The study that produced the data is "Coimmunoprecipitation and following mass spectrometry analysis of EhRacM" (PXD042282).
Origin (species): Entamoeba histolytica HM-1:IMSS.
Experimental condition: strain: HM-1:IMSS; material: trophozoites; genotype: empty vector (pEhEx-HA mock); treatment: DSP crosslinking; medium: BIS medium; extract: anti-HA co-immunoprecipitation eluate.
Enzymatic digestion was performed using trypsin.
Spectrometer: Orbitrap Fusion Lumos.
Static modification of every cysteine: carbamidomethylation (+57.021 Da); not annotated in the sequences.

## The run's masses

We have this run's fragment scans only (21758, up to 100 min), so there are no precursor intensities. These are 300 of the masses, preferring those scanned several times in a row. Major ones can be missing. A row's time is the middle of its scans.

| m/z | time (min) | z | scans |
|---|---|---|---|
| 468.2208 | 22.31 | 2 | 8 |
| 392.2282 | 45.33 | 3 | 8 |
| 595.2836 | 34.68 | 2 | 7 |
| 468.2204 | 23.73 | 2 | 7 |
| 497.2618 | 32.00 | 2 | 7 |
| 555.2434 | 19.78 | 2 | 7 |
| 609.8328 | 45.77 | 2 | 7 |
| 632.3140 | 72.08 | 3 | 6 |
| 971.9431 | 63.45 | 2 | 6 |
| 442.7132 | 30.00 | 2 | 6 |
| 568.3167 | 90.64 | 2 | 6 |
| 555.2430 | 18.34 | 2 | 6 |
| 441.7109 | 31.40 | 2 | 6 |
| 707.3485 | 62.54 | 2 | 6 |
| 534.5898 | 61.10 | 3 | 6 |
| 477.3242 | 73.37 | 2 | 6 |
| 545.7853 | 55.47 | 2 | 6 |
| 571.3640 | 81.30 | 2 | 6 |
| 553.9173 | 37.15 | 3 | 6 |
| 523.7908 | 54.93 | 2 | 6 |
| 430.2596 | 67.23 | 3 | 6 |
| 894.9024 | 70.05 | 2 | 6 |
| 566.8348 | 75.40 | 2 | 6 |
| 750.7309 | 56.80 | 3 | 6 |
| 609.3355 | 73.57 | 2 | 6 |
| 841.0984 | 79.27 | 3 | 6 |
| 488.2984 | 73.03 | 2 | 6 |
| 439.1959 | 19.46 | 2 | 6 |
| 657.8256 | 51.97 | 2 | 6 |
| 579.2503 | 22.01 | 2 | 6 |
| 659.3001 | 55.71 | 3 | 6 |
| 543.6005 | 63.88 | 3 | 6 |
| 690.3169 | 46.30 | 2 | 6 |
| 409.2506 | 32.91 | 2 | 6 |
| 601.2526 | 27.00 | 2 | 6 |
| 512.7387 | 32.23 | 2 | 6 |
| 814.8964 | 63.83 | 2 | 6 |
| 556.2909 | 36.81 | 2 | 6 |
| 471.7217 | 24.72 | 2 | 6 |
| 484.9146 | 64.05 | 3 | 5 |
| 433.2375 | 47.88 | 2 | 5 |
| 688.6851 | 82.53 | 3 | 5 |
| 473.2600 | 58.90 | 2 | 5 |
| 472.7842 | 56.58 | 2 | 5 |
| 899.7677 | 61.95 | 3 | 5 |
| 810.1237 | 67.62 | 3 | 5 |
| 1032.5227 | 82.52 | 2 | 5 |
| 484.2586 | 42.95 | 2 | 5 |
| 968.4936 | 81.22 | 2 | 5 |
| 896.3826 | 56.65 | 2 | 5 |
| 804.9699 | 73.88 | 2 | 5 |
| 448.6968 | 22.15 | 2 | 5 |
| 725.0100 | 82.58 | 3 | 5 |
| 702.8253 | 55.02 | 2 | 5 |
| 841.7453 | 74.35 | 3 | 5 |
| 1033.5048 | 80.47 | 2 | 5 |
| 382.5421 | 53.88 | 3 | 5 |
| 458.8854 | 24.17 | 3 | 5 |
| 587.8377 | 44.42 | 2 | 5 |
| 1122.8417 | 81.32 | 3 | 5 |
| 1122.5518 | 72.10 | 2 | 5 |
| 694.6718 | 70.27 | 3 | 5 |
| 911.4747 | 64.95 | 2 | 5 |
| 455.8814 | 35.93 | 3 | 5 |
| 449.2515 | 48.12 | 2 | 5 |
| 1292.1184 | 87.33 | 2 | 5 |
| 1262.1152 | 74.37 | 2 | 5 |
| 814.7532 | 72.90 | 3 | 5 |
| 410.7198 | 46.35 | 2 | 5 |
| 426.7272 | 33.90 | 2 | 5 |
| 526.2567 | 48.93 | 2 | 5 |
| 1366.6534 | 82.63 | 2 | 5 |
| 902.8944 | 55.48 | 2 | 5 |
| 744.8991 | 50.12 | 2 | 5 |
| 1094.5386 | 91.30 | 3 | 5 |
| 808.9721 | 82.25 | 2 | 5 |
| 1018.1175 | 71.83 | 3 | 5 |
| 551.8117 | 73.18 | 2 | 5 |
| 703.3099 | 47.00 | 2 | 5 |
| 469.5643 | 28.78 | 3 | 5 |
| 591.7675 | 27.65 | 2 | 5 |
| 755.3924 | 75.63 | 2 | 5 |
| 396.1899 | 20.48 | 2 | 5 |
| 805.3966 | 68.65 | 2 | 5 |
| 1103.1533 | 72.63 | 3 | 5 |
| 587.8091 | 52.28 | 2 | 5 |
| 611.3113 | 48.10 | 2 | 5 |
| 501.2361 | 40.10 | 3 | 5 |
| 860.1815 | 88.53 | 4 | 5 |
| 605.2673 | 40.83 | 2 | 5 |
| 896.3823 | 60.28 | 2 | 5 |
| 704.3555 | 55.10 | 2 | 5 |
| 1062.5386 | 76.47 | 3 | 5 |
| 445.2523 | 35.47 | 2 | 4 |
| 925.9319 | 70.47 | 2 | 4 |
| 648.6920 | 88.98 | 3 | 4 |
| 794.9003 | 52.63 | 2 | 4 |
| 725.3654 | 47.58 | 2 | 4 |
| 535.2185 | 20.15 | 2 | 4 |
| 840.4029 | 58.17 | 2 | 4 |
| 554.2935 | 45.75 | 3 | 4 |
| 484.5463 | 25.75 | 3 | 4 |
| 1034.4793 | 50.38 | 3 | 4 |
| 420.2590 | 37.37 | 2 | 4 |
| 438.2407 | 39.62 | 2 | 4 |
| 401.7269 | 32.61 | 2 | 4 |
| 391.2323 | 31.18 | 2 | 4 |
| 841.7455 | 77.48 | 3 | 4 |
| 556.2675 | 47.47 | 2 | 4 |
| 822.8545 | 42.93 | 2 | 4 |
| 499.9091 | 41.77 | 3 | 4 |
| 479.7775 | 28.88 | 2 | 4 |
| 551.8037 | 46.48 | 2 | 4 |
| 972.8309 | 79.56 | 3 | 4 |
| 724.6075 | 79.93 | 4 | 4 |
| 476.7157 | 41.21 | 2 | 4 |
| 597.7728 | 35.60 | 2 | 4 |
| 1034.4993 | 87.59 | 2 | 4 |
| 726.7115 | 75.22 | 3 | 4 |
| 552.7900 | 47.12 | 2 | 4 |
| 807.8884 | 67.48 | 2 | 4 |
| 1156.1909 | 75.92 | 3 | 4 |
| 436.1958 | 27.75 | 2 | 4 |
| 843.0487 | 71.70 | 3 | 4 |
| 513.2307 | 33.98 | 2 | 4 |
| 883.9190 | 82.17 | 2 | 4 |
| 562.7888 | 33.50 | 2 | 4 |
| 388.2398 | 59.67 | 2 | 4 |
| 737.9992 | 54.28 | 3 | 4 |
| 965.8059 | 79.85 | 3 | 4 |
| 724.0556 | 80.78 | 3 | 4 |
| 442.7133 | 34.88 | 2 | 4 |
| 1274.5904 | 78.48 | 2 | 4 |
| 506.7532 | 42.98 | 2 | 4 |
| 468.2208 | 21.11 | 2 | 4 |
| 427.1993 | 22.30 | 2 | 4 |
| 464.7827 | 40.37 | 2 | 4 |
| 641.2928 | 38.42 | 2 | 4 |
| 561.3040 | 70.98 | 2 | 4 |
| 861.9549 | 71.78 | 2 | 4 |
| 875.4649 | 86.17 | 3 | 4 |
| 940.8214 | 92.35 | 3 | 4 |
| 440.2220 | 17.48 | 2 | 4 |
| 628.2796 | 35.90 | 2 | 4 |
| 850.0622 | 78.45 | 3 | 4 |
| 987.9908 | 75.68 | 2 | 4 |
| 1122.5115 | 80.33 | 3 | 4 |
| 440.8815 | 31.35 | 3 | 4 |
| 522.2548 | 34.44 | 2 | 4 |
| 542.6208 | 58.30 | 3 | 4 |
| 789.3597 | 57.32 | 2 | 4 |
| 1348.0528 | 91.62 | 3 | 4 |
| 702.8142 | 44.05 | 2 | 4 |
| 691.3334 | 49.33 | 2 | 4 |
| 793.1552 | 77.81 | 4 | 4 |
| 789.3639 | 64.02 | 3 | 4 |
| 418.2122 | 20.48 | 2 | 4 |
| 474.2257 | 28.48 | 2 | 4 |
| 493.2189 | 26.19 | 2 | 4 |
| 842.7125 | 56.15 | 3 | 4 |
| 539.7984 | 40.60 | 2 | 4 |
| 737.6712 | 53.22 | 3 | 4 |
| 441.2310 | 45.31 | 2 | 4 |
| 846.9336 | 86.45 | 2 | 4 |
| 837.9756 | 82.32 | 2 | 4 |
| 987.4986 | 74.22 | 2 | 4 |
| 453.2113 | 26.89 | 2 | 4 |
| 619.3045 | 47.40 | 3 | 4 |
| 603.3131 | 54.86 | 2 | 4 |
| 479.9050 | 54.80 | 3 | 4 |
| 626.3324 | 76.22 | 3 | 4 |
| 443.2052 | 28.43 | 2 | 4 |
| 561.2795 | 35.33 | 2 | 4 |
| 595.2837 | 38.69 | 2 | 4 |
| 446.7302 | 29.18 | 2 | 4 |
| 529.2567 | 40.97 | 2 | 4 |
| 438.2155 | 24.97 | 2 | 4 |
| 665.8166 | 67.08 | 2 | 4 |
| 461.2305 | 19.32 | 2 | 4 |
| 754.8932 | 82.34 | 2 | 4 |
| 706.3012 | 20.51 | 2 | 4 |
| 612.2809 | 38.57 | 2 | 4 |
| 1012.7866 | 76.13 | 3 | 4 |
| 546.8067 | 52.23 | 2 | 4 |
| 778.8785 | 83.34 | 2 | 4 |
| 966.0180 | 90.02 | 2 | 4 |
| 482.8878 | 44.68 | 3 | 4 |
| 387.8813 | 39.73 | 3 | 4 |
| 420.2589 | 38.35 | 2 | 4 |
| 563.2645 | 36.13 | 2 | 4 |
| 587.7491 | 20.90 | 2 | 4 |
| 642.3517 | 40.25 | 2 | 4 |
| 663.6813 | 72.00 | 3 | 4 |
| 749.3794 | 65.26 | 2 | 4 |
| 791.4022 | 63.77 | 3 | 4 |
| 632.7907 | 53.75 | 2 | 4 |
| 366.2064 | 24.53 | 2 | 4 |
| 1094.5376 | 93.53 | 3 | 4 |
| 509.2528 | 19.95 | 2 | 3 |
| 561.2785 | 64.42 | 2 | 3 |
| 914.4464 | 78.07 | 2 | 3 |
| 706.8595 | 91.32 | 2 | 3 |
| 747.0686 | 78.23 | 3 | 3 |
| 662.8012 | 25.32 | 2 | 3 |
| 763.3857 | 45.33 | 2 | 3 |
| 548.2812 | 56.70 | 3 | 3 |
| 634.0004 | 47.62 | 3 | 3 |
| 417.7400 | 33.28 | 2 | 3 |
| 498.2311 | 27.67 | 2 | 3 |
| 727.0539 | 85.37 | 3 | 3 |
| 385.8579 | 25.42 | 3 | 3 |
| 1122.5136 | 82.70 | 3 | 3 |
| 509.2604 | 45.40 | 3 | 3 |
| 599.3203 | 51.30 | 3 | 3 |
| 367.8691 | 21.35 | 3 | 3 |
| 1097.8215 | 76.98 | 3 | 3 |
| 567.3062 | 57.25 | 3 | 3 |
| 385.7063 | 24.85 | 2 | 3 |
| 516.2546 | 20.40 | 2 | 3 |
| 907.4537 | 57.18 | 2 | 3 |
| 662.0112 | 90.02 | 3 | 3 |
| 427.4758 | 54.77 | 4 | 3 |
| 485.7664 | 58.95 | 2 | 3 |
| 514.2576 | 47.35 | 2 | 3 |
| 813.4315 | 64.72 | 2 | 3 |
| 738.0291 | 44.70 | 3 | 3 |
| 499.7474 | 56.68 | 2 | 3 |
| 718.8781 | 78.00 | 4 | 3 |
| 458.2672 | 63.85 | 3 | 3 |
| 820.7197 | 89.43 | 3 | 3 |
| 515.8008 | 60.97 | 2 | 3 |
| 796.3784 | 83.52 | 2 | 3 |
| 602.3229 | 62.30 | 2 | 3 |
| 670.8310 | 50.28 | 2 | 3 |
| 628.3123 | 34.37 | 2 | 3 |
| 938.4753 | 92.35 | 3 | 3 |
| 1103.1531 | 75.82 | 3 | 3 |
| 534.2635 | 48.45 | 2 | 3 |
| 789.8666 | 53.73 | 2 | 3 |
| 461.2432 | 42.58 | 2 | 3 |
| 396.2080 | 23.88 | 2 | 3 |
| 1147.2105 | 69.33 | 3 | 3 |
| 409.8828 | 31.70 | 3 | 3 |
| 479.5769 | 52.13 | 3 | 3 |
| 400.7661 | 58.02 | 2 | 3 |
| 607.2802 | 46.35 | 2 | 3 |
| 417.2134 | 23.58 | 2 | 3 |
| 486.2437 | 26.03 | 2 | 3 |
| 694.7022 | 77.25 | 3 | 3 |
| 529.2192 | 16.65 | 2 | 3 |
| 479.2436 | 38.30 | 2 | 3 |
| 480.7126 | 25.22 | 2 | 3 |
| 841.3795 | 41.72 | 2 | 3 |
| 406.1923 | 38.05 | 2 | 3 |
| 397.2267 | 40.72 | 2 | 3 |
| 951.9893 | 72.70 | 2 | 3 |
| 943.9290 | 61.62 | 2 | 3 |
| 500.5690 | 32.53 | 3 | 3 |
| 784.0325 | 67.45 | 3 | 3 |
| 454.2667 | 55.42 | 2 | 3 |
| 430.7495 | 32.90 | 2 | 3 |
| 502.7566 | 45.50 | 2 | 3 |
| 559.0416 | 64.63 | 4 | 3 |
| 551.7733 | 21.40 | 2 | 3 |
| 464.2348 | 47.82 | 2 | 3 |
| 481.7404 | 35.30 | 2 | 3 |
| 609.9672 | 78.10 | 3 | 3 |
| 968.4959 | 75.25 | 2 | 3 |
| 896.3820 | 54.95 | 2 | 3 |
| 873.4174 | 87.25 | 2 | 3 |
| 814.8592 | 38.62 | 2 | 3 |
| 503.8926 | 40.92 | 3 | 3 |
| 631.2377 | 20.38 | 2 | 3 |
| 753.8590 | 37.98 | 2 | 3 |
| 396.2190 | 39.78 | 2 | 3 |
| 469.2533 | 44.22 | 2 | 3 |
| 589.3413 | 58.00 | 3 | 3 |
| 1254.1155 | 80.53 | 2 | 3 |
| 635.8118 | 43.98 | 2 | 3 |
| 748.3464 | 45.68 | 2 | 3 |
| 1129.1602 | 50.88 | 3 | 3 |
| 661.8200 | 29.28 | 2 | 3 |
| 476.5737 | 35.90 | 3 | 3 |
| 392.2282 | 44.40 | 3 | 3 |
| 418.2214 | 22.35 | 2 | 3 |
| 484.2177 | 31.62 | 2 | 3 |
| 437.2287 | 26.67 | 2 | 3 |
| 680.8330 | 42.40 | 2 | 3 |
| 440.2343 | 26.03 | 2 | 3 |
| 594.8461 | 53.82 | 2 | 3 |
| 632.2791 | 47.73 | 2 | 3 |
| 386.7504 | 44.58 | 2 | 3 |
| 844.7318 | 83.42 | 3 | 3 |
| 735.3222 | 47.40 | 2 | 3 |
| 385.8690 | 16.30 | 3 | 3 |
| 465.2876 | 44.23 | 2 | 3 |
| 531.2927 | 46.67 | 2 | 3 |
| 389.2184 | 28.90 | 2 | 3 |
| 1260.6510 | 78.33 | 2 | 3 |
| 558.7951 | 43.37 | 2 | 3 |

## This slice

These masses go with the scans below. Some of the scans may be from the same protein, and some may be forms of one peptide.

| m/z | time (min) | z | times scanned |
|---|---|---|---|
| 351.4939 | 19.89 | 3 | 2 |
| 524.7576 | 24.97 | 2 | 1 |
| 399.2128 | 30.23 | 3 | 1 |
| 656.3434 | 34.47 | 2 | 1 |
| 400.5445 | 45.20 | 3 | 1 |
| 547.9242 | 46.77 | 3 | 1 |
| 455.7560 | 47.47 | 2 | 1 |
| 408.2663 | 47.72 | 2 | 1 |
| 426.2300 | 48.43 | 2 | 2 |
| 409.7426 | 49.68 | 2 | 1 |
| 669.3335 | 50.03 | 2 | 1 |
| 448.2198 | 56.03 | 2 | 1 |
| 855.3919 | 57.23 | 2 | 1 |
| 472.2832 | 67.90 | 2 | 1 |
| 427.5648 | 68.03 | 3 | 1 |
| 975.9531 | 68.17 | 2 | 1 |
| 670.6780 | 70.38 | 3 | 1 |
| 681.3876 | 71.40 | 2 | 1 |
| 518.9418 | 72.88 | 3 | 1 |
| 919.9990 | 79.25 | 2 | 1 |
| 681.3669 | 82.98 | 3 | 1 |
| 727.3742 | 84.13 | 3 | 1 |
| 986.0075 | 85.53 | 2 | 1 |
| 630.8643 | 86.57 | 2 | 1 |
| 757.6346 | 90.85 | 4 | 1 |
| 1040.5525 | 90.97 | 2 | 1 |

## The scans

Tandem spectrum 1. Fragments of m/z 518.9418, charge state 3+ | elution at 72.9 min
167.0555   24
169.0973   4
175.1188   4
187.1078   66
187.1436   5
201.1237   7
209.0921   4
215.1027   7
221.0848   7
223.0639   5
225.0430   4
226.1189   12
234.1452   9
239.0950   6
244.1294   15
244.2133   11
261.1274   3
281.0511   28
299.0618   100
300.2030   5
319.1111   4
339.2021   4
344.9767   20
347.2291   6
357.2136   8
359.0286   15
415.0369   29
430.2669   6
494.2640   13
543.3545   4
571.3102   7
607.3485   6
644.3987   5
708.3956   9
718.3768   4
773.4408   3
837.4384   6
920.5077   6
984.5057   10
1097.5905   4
Likeliest peptide: DVDKIFETIM(ox)LSK
Confidence: 99%
Fragment ions: 234.1452: y2, 347.2291: y3, 494.2640: y4, 607.3485: y5, 708.3956: y6, 837.4384: y7, 984.5057: y8, 1097.5905: y9, 215.1027: b2, 571.3102: b5, 718.3768: b6, 430.2669: y4-CH4SO, 644.3987: y6-CH4SO, 773.4408: y7-CH4SO, 920.5077: y8-CH4SO, 187.1078: a2, 357.2136: internal DKI

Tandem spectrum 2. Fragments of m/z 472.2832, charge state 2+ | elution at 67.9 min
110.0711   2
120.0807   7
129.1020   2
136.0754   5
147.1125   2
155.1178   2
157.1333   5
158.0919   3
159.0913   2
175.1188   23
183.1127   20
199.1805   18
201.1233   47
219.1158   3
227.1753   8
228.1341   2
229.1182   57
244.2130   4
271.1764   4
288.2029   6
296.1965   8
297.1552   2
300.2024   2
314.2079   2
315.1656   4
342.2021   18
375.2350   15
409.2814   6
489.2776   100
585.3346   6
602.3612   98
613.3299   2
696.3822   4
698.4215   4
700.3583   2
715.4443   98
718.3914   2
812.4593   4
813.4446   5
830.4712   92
Likeliest peptide: LDLLNSLR
Confidence: 99%
Fragment ions: 175.1188: y1, 288.2029: y2, 375.2350: y3, 489.2776: y4, 602.3612: y5, 715.4443: y6, 830.4712: y7, 229.1182: b2, 342.2021: b3, 158.0919: y1-NH3, 271.1764: y2-NH3, 585.3346: y5-NH3, 698.4215: y6-NH3, 812.4593: y7-H2O, 813.4446: y7-NH3, 201.1233: a2, 314.2079: a3, 199.1805: internal LL-CO, 227.1753: internal LL, 228.1341: internal LN, 297.1552: internal LNS-H2O, 315.1656: internal LNS

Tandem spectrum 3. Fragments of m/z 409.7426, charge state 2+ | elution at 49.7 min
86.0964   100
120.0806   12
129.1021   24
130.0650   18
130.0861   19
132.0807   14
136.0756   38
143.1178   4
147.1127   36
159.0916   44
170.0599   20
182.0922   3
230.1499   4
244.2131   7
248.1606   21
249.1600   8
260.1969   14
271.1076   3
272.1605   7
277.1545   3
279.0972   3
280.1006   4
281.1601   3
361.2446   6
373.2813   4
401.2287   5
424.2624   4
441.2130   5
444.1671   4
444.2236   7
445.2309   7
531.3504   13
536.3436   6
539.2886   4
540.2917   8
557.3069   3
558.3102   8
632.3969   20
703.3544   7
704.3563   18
Likeliest peptide: WTGLITK
Confidence: 99%
Fragment ions: 147.1127: y1, 248.1606: y2, 361.2446: y3, 531.3504: y5, 632.3969: y6, 129.1021: y1-H2O, 130.0861: y1-NH3, 230.1499: y2-H2O, 401.2287: parent-NH3++, 272.1605: internal TGL, 86.0964: imm. L/I, 159.0916: imm. W

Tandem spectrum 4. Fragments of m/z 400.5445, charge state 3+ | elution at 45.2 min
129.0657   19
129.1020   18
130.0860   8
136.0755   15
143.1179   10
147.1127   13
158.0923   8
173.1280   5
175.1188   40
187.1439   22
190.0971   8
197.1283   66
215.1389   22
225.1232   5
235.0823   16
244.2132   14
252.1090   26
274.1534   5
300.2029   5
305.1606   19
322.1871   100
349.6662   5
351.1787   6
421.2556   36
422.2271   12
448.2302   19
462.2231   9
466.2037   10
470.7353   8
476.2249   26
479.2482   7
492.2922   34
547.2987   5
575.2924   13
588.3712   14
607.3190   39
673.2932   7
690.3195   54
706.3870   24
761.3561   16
Likeliest peptide: EINHVDAVFR
Confidence: 99%
Fragment ions: 175.1188: y1, 322.1871: y2, 421.2556: y3, 492.2922: y4, 607.3190: y5, 706.3870: y6, 422.2271: y7++, 479.2482: y8++, 158.0923: y1-NH3, 305.1606: y2-NH3, 470.7353: y8-NH3++, 225.1232: b2-H2O, 476.2249: b4-H2O, 575.2924: b5-H2O, 690.3195: b6-H2O, 761.3561: b7-H2O, 215.1389: a2, 252.1090: internal NH, 351.1787: internal NHV, 466.2037: internal NHVD

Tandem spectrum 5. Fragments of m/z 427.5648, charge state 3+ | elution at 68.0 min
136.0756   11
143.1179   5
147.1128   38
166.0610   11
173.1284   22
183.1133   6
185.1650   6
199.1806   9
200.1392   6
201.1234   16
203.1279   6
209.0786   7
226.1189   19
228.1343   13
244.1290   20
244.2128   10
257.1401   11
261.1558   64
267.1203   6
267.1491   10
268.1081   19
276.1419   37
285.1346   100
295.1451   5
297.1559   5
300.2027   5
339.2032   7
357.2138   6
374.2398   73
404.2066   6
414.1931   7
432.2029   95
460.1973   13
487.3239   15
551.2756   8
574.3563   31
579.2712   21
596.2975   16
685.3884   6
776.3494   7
Likeliest peptide: FHFFQSILNK
Confidence: 99%
Fragment ions: 147.1128: y1, 261.1558: y2, 374.2398: y3, 487.3239: y4, 574.3563: y5, 285.1346: b2, 432.2029: b3, 579.2712: b4, 244.1290: y2-NH3, 357.2138: y3-NH3, 685.3884: y6-NH3, 414.1931: b3-H2O, 776.3494: b6-H2O, 257.1401: a2, 404.2066: a3, 551.2756: a4, 173.1284: internal SI-CO, 183.1133: internal SI-H2O, 200.1392: internal LN-CO, 201.1234: internal SI, 228.1343: internal LN, 267.1491: internal FF-CO, 295.1451: internal FF

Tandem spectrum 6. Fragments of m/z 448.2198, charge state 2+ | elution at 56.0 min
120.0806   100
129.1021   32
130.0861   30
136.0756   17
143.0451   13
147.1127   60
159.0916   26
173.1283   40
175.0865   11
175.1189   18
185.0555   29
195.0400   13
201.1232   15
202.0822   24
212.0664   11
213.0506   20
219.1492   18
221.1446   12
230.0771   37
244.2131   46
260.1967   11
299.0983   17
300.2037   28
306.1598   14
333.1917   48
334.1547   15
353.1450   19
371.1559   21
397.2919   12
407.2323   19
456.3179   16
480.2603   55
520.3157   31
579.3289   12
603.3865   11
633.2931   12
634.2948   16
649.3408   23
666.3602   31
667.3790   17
Likeliest peptide: DNSVFWK
Confidence: 99%
Fragment ions: 147.1127: y1, 333.1917: y2, 480.2603: y3, 579.3289: y4, 666.3602: y5, 230.0771: b2, 129.1021: y1-H2O, 130.0861: y1-NH3, 649.3408: y5-NH3, 212.0664: b2-H2O, 213.0506: b2-NH3, 299.0983: b3-H2O, 202.0822: a2, 306.1598: internal FW-CO, 334.1547: internal FW, 120.0806: imm. F, 159.0916: imm. W

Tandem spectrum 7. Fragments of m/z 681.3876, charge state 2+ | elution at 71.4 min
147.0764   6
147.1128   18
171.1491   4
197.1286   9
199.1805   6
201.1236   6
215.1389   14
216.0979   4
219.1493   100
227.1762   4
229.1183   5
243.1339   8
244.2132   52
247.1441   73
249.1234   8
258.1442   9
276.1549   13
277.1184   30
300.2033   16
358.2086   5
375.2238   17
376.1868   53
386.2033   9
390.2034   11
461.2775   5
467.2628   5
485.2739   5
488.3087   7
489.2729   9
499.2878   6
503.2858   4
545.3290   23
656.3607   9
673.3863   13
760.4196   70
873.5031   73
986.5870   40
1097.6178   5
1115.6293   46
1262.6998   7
Likeliest peptide: VFEILSQGLVEK
Confidence: 99%
Fragment ions: 147.1128: y1, 276.1549: y2, 375.2238: y3, 488.3087: y4, 545.3290: y5, 673.3863: y6, 760.4196: y7, 873.5031: y8, 986.5870: y9, 1115.6293: y10, 1262.6998: y11, 247.1441: b2, 376.1868: b3, 489.2729: b4, 258.1442: y2-H2O, 656.3607: y6-NH3, 1097.6178: y10-H2O, 219.1493: a2, 461.2775: a4, 199.1805: internal IL-CO, 201.1236: internal LS, 215.1389: internal EI-CO, 216.0979: internal SQ, 227.1762: internal IL, 229.1183: internal VE, 243.1339: internal EI, 249.1234: internal FE-CO, 277.1184: internal FE, 386.2033: internal LSQG, 390.2034: internal FEI, 503.2858: internal FEIL

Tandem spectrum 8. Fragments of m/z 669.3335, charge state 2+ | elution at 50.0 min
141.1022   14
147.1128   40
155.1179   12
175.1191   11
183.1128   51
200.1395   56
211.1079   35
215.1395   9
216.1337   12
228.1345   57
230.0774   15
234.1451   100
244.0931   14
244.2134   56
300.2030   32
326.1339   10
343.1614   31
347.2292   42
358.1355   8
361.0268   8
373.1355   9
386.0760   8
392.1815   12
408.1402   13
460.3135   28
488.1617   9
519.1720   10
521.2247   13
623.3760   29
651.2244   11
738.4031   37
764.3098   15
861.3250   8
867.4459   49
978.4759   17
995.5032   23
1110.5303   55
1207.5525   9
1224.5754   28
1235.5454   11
Likeliest peptide: LNDQEDYLISK
Confidence: 99%
Fragment ions: 147.1128: y1, 234.1451: y2, 347.2292: y3, 460.3135: y4, 623.3760: y5, 738.4031: y6, 867.4459: y7, 995.5032: y8, 1110.5303: y9, 1224.5754: y10, 228.1345: b2, 343.1614: b3, 216.1337: y2-H2O, 978.4759: y8-NH3, 1207.5525: y10-NH3, 211.1079: b2-NH3, 326.1339: b3-NH3, 861.3250: b7-NH3, 200.1395: a2, 230.0774: internal ND, 244.0931: internal DQ, 358.1355: internal NDQ, 373.1355: internal DQE, 392.1815: internal DYL, 408.1402: internal EDY, 488.1617: internal DQED, 521.2247: internal EDYL

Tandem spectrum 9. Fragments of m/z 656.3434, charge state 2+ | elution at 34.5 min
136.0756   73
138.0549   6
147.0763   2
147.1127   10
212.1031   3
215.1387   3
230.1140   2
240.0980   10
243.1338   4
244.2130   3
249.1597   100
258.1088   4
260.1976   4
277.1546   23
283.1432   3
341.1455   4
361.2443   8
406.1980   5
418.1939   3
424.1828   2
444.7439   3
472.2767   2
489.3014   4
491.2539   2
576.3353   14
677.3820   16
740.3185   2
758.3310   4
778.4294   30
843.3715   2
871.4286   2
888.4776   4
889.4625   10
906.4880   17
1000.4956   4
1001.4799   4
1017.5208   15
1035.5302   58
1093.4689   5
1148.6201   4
Likeliest peptide: YIEQTTSQTIK
Confidence: 99%
Fragment ions: 147.1127: y1, 260.1976: y2, 361.2443: y3, 489.3014: y4, 576.3353: y5, 677.3820: y6, 778.4294: y7, 906.4880: y8, 1035.5302: y9, 1148.6201: y10, 277.1546: b2, 406.1980: b3, 472.2767: y4-NH3, 888.4776: y8-H2O, 889.4625: y8-NH3, 444.7439: y8-H2O++, 1017.5208: y9-H2O, 249.1597: a2, 212.1031: internal QT-H2O, 215.1387: internal TI, 230.1140: internal QT, 240.0980: internal EQ-H2O, 243.1338: internal IE, 258.1088: internal EQ, 418.1939: internal QTTS, 136.0756: imm. Y

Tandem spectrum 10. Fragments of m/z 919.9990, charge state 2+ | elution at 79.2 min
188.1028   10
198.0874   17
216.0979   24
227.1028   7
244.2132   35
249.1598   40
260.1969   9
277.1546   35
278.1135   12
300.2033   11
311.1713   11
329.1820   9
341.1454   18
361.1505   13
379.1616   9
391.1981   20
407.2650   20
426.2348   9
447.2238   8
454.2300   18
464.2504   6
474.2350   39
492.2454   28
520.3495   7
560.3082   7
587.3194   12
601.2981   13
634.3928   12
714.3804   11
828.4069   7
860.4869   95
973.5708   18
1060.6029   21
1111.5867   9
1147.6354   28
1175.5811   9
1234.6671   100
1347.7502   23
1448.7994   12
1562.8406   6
Likeliest peptide: LYNTISSSLPENIFLK
Confidence: 99%
Fragment ions: 260.1969: y2, 407.2650: y3, 520.3495: y4, 634.3928: y5, 860.4869: y7, 973.5708: y8, 1060.6029: y9, 1147.6354: y10, 1234.6671: y11, 1347.7502: y12, 1448.7994: y13, 1562.8406: y14, 277.1546: b2, 391.1981: b3, 492.2454: b4, 474.2350: b4-H2O, 587.3194: b5-H2O, 249.1598: a2, 464.2504: a4, 188.1028: internal NT-CO, 198.0874: internal NT-H2O, 216.0979: internal NT, 227.1028: internal PE, 278.1135: internal YN, 311.1713: internal NTI-H2O, 329.1820: internal NTI, 341.1454: internal PEN, 361.1505: internal YNT-H2O, 379.1616: internal YNT, 454.2300: internal LPEN, 601.2981: internal PENIF, 714.3804: internal PENIFL

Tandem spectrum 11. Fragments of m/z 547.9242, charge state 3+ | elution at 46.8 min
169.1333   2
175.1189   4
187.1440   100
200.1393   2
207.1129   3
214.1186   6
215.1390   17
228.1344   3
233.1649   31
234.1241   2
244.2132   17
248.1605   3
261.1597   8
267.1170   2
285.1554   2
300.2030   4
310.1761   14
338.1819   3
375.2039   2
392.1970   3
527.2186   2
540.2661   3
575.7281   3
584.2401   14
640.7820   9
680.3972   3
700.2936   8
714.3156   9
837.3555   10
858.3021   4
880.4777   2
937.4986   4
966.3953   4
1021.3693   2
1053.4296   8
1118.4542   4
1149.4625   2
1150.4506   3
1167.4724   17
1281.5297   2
Likeliest peptide: TLFINSEHCTEYK
Confidence: 99%
Fragment ions: 310.1761: y2, 540.2661: y4, 700.2936: y5, 837.3555: y6, 966.3953: y7, 1053.4296: y8, 527.2186: y8++, 1167.4724: y9, 584.2401: y9++, 640.7820: y10++, 714.3156: y11++, 215.1390: b2, 1149.4625: y9-H2O, 1150.4506: y9-NH3, 575.7281: y9-NH3++, 187.1440: a2, 200.1393: internal IN-CO, 228.1344: internal IN, 233.1649: internal LF-CO, 261.1597: internal LF, 375.2039: internal FIN

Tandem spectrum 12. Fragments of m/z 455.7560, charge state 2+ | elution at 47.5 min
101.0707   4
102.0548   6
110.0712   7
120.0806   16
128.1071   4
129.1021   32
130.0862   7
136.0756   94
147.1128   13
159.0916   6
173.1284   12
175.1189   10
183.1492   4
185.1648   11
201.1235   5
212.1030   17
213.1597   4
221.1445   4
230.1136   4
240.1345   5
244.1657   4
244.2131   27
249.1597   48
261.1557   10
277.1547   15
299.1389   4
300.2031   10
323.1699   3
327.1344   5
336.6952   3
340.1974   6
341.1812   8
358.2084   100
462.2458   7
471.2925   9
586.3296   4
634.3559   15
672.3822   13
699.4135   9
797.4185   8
Likeliest peptide: LYYIPNK
Confidence: 99%
Fragment ions: 147.1128: y1, 261.1557: y2, 358.2084: y3, 471.2925: y4, 634.3559: y5, 797.4185: y6, 277.1547: b2, 129.1021: y1-H2O, 130.0862: y1-NH3, 340.1974: y3-H2O, 341.1812: y3-NH3, 249.1597: a2, 212.1030: internal PN, 299.1389: internal YY-CO, 327.1344: internal YY, 136.0756: imm. Y

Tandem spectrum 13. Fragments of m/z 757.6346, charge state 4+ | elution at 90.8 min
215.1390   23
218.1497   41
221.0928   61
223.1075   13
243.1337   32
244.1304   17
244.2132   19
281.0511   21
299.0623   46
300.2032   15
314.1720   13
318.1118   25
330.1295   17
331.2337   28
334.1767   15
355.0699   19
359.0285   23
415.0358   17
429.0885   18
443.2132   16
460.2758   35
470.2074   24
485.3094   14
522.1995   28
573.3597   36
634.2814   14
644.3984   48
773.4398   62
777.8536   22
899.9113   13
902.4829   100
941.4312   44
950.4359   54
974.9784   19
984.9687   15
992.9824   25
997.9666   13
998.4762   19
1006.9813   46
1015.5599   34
Likeliest peptide: DKDQFFEM(ox)LNNRPFTLIEEALEIAK
Confidence: 99%
Fragment ions: 218.1497: y2, 331.2337: y3, 460.2758: y4, 573.3597: y5, 644.3984: y6, 773.4398: y7, 902.4829: y8, 1015.5599: y9, 244.1304: b2, 634.2814: b5, 777.8536: b12++, 899.9113: b14++, 950.4359: b15++, 1006.9813: b16++, 941.4312: b15-H2O++, 997.9666: b16-H2O++, 215.1390: internal TL, 243.1337: internal IE, 314.1720: internal EAL, 330.1295: internal EEA, 443.2132: internal IEEA, 998.4762: b16-H2O++ M+1

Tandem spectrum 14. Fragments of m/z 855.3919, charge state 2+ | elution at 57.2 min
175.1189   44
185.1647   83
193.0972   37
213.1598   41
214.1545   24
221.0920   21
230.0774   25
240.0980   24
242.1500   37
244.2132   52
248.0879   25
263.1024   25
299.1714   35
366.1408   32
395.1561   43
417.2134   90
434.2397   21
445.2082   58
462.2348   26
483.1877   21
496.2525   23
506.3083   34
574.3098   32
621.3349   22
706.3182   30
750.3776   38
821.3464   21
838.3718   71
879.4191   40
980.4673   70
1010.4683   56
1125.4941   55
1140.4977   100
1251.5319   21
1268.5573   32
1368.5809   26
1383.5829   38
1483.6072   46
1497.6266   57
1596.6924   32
Likeliest peptide: LVNDQCTEEDAFLR
Confidence: 99%
Fragment ions: 175.1189: y1, 506.3083: y4, 621.3349: y5, 750.3776: y6, 879.4191: y7, 980.4673: y8, 1140.4977: y9, 1268.5573: y10, 1383.5829: y11, 1497.6266: y12, 1596.6924: y13, 213.1598: b2, 1251.5319: y10-NH3, 185.1647: a2, 230.0774: internal ND

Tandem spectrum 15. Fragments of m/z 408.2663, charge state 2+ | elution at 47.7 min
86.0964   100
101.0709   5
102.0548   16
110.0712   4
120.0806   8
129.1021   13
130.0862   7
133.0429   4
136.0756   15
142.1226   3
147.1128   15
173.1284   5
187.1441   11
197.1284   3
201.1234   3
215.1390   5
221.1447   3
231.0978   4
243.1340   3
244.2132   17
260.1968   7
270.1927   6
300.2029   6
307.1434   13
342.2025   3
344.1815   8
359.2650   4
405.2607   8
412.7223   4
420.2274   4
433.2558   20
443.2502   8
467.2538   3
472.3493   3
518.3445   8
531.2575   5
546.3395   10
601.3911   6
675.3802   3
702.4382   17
Likeliest peptide: ITEIVIK
Confidence: 99%
Fragment ions: 147.1128: y1, 260.1968: y2, 359.2650: y3, 472.3493: y4, 601.3911: y5, 702.4382: y6, 215.1390: b2, 344.1815: b3, 129.1021: y1-H2O, 130.0862: y1-NH3, 197.1284: b2-H2O, 187.1441: a2, 231.0978: internal TE, 243.1340: internal EI, 342.2025: internal EIV, 443.2502: internal TEIV, 86.0964: imm. L/I, 102.0548: imm. E
Apparently also in the isolation window: RLYLEQICK/3 at m/z 408.23, with 270.1927: b2, 307.1434: y2, 420.2274: y3, 433.2558: b3, 546.3395: b4, 675.3802: b5

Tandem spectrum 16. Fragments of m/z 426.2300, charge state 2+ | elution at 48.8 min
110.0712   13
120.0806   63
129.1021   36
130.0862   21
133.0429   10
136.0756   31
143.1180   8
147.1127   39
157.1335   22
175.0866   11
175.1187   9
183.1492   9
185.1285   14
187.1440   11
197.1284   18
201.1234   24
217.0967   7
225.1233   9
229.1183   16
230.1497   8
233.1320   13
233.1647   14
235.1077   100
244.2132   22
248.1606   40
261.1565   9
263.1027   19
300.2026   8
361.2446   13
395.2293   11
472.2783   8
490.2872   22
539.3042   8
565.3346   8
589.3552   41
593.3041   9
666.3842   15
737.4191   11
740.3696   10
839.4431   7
Likeliest peptide: DFVEITK
Confidence: 95%
Fragment ions: 147.1127: y1, 248.1606: y2, 361.2446: y3, 490.2872: y4, 589.3552: y5, 263.1027: b2, 129.1021: y1-H2O, 130.0862: y1-NH3, 230.1497: y2-H2O, 472.2783: y4-H2O, 235.1077: a2, 201.1234: internal VE-CO, 229.1183: internal VE, 120.0806: imm. F

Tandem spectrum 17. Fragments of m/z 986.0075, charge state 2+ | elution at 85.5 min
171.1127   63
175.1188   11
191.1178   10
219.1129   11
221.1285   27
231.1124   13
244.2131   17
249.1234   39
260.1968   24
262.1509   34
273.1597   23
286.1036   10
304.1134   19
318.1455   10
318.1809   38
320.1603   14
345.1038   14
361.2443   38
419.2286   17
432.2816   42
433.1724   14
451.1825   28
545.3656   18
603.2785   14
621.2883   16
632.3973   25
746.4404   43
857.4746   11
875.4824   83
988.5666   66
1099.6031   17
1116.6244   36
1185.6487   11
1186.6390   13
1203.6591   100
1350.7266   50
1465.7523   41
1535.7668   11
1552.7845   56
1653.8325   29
Likeliest peptide: VAFTSDFSQIENSLATLK
Confidence: 99%
Fragment ions: 260.1968: y2, 361.2443: y3, 432.2816: y4, 545.3656: y5, 632.3973: y6, 746.4404: y7, 875.4824: y8, 988.5666: y9, 1116.6244: y10, 1203.6591: y11, 1350.7266: y12, 1465.7523: y13, 1552.7845: y14, 1653.8325: y15, 171.1127: b2, 318.1809: b3, 419.2286: b4, 621.2883: b6, 857.4746: y8-H2O, 1099.6031: y10-NH3, 1185.6487: y11-H2O, 1186.6390: y11-NH3, 1535.7668: y14-NH3, 603.2785: b6-H2O, 191.1178: internal AF-CO, 219.1129: internal AF, 221.1285: internal FT-CO, 231.1124: internal FT-H2O, 249.1234: internal FT, 286.1036: internal TSD-H2O, 304.1134: internal TSD, 320.1603: internal AFT, 451.1825: internal FTSD

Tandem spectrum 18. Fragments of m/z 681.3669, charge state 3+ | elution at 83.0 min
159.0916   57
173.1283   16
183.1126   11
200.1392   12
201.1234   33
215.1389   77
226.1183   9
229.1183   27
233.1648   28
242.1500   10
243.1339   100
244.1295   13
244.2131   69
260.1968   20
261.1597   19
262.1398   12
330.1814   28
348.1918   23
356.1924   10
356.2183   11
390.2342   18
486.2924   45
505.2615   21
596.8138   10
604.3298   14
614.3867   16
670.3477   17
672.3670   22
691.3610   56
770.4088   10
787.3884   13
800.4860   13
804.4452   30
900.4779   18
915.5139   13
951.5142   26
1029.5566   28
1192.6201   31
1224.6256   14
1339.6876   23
Likeliest peptide: IEIFSLFYNDSVKPELK
Confidence: 99%
Fragment ions: 260.1968: y2, 486.2924: y4, 614.3867: y5, 800.4860: y7, 915.5139: y8, 1029.5566: y9, 1192.6201: y10, 596.8138: y10++, 1339.6876: y11, 670.3477: y11++, 770.4088: y13++, 900.4779: y15++, 243.1339: b2, 356.2183: b3, 215.1389: a2, 173.1283: internal SL-CO, 183.1126: internal SL-H2O, 201.1234: internal SL, 233.1648: internal IF-CO, 261.1597: internal IF, 330.1814: internal IFS-H2O, 348.1918: internal IFS

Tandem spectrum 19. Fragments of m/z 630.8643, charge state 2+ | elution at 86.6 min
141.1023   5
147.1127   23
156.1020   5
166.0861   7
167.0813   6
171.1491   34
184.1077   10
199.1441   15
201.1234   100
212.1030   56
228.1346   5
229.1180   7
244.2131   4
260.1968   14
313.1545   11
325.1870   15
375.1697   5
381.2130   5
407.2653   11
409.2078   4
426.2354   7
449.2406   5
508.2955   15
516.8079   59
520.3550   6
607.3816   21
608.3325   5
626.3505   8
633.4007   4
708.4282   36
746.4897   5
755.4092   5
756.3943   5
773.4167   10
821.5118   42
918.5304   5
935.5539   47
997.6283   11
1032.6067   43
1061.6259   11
Likeliest peptide: DIPNLTSLFIK
Confidence: 99%
Fragment ions: 147.1127: y1, 260.1968: y2, 407.2653: y3, 607.3816: y5, 708.4282: y6, 821.5118: y7, 935.5539: y8, 1032.6067: y9, 516.8079: y9++, 229.1180: b2, 918.5304: y8-NH3, 508.2955: y9-NH3++, 201.1234: a2, 184.1077: internal PN-CO, 212.1030: internal PN, 228.1346: internal NL, 325.1870: internal IPN, 426.2354: internal PNLT, 449.2406: internal TSLF, 626.3505: internal PNLTSL

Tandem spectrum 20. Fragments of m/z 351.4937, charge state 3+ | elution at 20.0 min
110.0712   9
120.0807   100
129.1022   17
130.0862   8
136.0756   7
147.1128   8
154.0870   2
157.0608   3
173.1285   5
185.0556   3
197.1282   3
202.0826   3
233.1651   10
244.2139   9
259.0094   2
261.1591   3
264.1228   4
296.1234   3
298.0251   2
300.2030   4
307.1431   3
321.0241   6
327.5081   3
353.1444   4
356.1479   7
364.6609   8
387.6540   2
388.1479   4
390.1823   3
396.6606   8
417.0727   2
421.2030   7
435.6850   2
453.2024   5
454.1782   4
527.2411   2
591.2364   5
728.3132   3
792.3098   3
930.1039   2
Likeliest peptide: FLSNHM(ox)CK
Confidence: 99%
Fragment ions: 147.1128: y1, 307.1431: y2, 454.1782: y3, 591.2364: y4, 296.1234: y4++, 353.1444: y5++, 792.3098: y6, 396.6606: y6++, 453.2024: y7++, 261.1591: b2, 129.1022: y1-H2O, 130.0862: y1-NH3, 390.1823: y3-CH4SO, 527.2411: y4-CH4SO, 264.1228: y4-CH4SO++, 387.6540: y6-H2O++, 388.1479: y6-NH3++, 421.2030: y7-CH4SO++, 728.3132: b6-H2O, 364.6609: b6-H2O++, 233.1651: a2, 202.0826: internal SN, 110.0712: imm. H, 120.0807: imm. F

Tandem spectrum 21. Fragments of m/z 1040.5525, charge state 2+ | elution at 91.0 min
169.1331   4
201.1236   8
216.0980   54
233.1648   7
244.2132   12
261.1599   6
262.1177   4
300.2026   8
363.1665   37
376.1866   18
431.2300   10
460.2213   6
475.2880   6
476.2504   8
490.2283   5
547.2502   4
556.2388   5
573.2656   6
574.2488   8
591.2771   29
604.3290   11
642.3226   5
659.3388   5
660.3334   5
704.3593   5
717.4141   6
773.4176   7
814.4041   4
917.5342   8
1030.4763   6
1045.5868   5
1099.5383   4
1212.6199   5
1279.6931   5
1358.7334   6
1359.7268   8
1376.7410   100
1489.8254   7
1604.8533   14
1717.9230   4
Likeliest peptide: TNFIDIPSFQSLIENTIK
Confidence: 99%
Fragment ions: 475.2880: y4, 604.3290: y5, 717.4141: y6, 917.5342: y8, 1045.5868: y9, 1279.6931: y11, 1376.7410: y12, 1489.8254: y13, 1604.8533: y14, 1717.9230: y15, 216.0980: b2, 363.1665: b3, 476.2504: b4, 591.2771: b5, 704.3593: b6, 1358.7334: y12-H2O, 1359.7268: y12-NH3, 573.2656: b5-H2O, 574.2488: b5-NH3, 201.1236: internal SL, 233.1648: internal FI-CO, 261.1599: internal FI, 262.1177: internal NF, 376.1866: internal FID, 460.2213: internal PSFQ, 490.2283: internal NFID, 547.2502: internal PSFQS, 660.3334: internal PSFQSL

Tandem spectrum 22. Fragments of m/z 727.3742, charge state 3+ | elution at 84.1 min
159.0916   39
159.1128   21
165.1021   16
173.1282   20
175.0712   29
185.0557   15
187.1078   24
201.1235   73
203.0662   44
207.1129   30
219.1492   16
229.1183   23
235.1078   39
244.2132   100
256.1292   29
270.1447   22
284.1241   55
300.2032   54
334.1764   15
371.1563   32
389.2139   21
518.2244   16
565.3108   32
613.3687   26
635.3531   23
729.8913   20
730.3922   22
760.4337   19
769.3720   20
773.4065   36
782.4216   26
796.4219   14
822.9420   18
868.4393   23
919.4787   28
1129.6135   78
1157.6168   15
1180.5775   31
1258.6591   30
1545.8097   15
Likeliest peptide: DSVSFVSSIEPIHFFVNQK
Confidence: 99%
Fragment ions: 389.2139: y3, 635.3531: y5, 782.4216: y6, 919.4787: y7, 1129.6135: y9, 565.3108: y9++, 1258.6591: y10, 729.8913: y12++, 1545.8097: y13, 773.4065: y13++, 822.9420: y14++, 203.0662: b2, 185.0557: b2-H2O, 284.1241: b3-H2O, 371.1563: b4-H2O, 518.2244: b5-H2O, 175.0712: a2, 159.1128: internal SV-CO, 173.1282: internal SI-CO, 187.1078: internal SV, 201.1235: internal SI, 207.1129: internal SF-CO, 235.1078: internal SF, 334.1764: internal VSF, 730.3922: y12++ M+1

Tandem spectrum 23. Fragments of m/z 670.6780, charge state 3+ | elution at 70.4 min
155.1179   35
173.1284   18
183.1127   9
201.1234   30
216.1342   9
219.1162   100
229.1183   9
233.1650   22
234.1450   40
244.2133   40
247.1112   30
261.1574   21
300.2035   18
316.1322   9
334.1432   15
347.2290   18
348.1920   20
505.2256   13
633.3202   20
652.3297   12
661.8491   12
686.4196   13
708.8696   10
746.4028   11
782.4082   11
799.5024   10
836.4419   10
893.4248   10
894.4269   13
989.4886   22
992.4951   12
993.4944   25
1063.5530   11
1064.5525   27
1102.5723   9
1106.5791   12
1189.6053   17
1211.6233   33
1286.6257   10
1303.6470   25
Likeliest peptide: M(ox)VSLFINSLNEIKDENK
Confidence: 99%
Fragment ions: 261.1574: y2, 505.2256: y4, 633.3202: y5, 746.4028: y6, 989.4886: y8, 1102.5723: y9, 1189.6053: y10, 1303.6470: y11, 652.3297: y11++, 708.8696: y12++, 782.4082: y13++, 247.1112: b2, 334.1432: b3, 1286.6257: y11-NH3, 183.1127: b2-CH4SO, 316.1322: b3-H2O, 219.1162: a2, 173.1284: internal SL-CO, 201.1234: internal SL, 348.1920: internal SLF

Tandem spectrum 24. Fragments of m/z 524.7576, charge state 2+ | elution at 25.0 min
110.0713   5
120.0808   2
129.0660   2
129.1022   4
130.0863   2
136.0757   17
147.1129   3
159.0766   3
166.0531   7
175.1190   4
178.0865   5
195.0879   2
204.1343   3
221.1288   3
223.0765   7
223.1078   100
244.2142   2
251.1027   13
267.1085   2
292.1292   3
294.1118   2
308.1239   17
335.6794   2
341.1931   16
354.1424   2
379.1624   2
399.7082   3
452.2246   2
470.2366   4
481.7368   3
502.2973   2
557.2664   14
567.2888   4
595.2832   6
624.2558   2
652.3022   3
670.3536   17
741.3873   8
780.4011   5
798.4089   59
Likeliest peptide: SYGALSEHGK
Confidence: 99%
Fragment ions: 147.1129: y1, 204.1343: y2, 341.1931: y3, 470.2366: y4, 557.2664: y5, 670.3536: y6, 335.6794: y6++, 741.3873: y7, 798.4089: y8, 399.7082: y8++, 251.1027: b2, 308.1239: b3, 379.1624: b4, 129.1022: y1-H2O, 130.0863: y1-NH3, 452.2246: y4-H2O, 780.4011: y8-H2O, 223.1078: a2, 129.0660: internal GA, 195.0879: internal HG, 267.1085: internal EH, 292.1292: internal YGA, 354.1424: internal SEH, 110.0713: imm. H, 136.0757: imm. Y

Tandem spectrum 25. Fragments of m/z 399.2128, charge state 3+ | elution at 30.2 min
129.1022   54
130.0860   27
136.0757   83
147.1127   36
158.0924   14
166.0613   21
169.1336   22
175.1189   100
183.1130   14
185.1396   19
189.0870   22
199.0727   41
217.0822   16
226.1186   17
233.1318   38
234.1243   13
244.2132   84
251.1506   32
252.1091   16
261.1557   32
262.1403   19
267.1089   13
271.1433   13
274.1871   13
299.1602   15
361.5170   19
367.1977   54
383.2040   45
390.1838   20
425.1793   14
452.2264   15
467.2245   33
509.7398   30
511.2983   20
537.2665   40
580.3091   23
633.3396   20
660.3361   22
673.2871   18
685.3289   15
Likeliest peptide: IHESAFLHNK
Confidence: 99%
Fragment ions: 147.1127: y1, 261.1557: y2, 511.2983: y4, 361.5170: y9+++, 251.1506: b2, 467.2245: b4, 685.3289: b6, 129.1022: y1-H2O, 130.0860: y1-NH3

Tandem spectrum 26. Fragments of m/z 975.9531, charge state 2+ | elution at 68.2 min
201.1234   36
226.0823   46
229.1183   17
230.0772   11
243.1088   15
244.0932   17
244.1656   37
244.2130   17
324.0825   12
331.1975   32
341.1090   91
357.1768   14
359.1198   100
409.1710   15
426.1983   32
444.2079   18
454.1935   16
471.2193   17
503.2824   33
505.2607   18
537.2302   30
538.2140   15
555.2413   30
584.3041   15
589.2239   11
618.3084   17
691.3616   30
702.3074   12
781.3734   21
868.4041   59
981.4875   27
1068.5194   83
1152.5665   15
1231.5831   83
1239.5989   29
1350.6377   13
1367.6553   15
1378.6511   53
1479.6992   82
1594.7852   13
Likeliest peptide: ENDITFYSISYDTASPK
Confidence: 99%
Fragment ions: 244.1656: y2, 331.1975: y3, 503.2824: y5, 618.3084: y6, 781.3734: y7, 868.4041: y8, 981.4875: y9, 1068.5194: y10, 1231.5831: y11, 1378.6511: y12, 1479.6992: y13, 244.0932: b2, 359.1198: b3, 226.0823: b2-H2O, 341.1090: b3-H2O, 454.1935: b4-H2O, 555.2413: b5-H2O, 702.3074: b6-H2O, 201.1234: internal SI, 229.1183: internal DI, 230.0772: internal ND, 357.1768: internal TASP, 444.2079: internal NDIT

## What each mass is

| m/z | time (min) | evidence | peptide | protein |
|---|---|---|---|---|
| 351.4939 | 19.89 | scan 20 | FLSNHM(ox)CK | VWFA domain-containing protein (C4M1J0) |
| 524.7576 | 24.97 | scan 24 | SYGALSEHGK | VWFA domain-containing protein (C4M1J0) |
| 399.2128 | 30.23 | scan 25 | IHESAFLHNK | THO complex subunitTHOC2 C-terminal domain-containing protein (C4M8D0) |
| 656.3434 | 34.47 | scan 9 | YIEQTTSQTIK | VWFA domain-containing protein (C4M1J0) |
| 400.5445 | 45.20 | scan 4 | EINHVDAVFR | VWFA domain-containing protein (C4M1J0) |
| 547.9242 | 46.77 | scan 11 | TLFINSEHCTEYK | VWFA domain-containing protein (C4M1J0) |
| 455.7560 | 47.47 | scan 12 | LYYIPNK | THO complex subunitTHOC2 C-terminal domain-containing protein (C4M8D0) |
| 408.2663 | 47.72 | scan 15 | ITEIVIK | THO complex subunitTHOC2 C-terminal domain-containing protein (C4M8D0) |
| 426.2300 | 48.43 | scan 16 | DFVEITK | THO complex subunitTHOC2 C-terminal domain-containing protein (C4M8D0) |
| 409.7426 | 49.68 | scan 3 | WTGLITK | THO complex subunitTHOC2 C-terminal domain-containing protein (C4M8D0) |
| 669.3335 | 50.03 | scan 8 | LNDQEDYLISK | THO complex subunitTHOC2 C-terminal domain-containing protein (C4M8D0) |
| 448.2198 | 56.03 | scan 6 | DNSVFWK | THO complex subunitTHOC2 C-terminal domain-containing protein (C4M8D0) |
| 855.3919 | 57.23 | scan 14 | LVNDQCTEEDAFLR | THO complex subunitTHOC2 C-terminal domain-containing protein (C4M8D0) |
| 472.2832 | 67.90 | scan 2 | LDLLNSLR | VWFA domain-containing protein (C4M1J0) |
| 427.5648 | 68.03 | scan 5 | FHFFQSILNK | THO complex subunitTHOC2 C-terminal domain-containing protein (C4M8D0) |
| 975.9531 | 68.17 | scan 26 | ENDITFYSISYDTASPK | VWFA domain-containing protein (C4M1J0) |
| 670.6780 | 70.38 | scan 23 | M(ox)VSLFINSLNEIKDENK | THO complex subunitTHOC2 C-terminal domain-containing protein (C4M8D0) |
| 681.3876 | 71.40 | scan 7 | VFEILSQGLVEK | THO complex subunitTHOC2 C-terminal domain-containing protein (C4M8D0) |
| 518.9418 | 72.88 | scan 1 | DVDKIFETIM(ox)LSK | THO complex subunitTHOC2 C-terminal domain-containing protein (C4M8D0) |
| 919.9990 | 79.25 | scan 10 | LYNTISSSLPENIFLK | THO complex subunitTHOC2 C-terminal domain-containing protein (C4M8D0) |
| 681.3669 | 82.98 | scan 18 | IEIFSLFYNDSVKPELK | THO complex subunitTHOC2 C-terminal domain-containing protein (C4M8D0) |
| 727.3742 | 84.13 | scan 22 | DSVSFVSSIEPIHFFVNQK | THO complex subunitTHOC2 C-terminal domain-containing protein (C4M8D0) |
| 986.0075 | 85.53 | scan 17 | VAFTSDFSQIENSLATLK | VWFA domain-containing protein (C4M1J0) |
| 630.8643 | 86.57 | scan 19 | DIPNLTSLFIK | THO complex subunitTHOC2 C-terminal domain-containing protein (C4M8D0) |
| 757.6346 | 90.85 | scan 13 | DKDQFFEM(ox)LNNRPFTLIEEALEIAK | THO complex subunitTHOC2 C-terminal domain-containing protein (C4M8D0) |
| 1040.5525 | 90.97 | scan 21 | TNFIDIPSFQSLIENTIK | THO complex subunitTHOC2 C-terminal domain-containing protein (C4M8D0) |

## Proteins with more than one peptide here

- Scans 1, 3, 5, 6, 7, 8, 10, 12, 13, 14, 15, 16, 18, 19, 21, 22, 23 and 25: 18 peptides of THO complex subunitTHOC2 C-terminal domain-containing protein (EHI_185590, C4M8D0). These scans cover residues 17-40, 69-78, 99-116, 120-132, 159-182, 243-259, 277-301, 306-316, 390-396, 398-427, 507-513, 630-636, 747-753, 773-788 and 904-915 of its 993 residues.
- Scans 2, 4, 9, 11, 17, 20, 24 and 26: 8 peptides of VWFA domain-containing protein (EHI_001100, C4M1J0). These scans cover residues 60-69, 108-120, 153-162, 168-178, 206-213, 239-256, 309-325 and 368-375 of its 489 residues.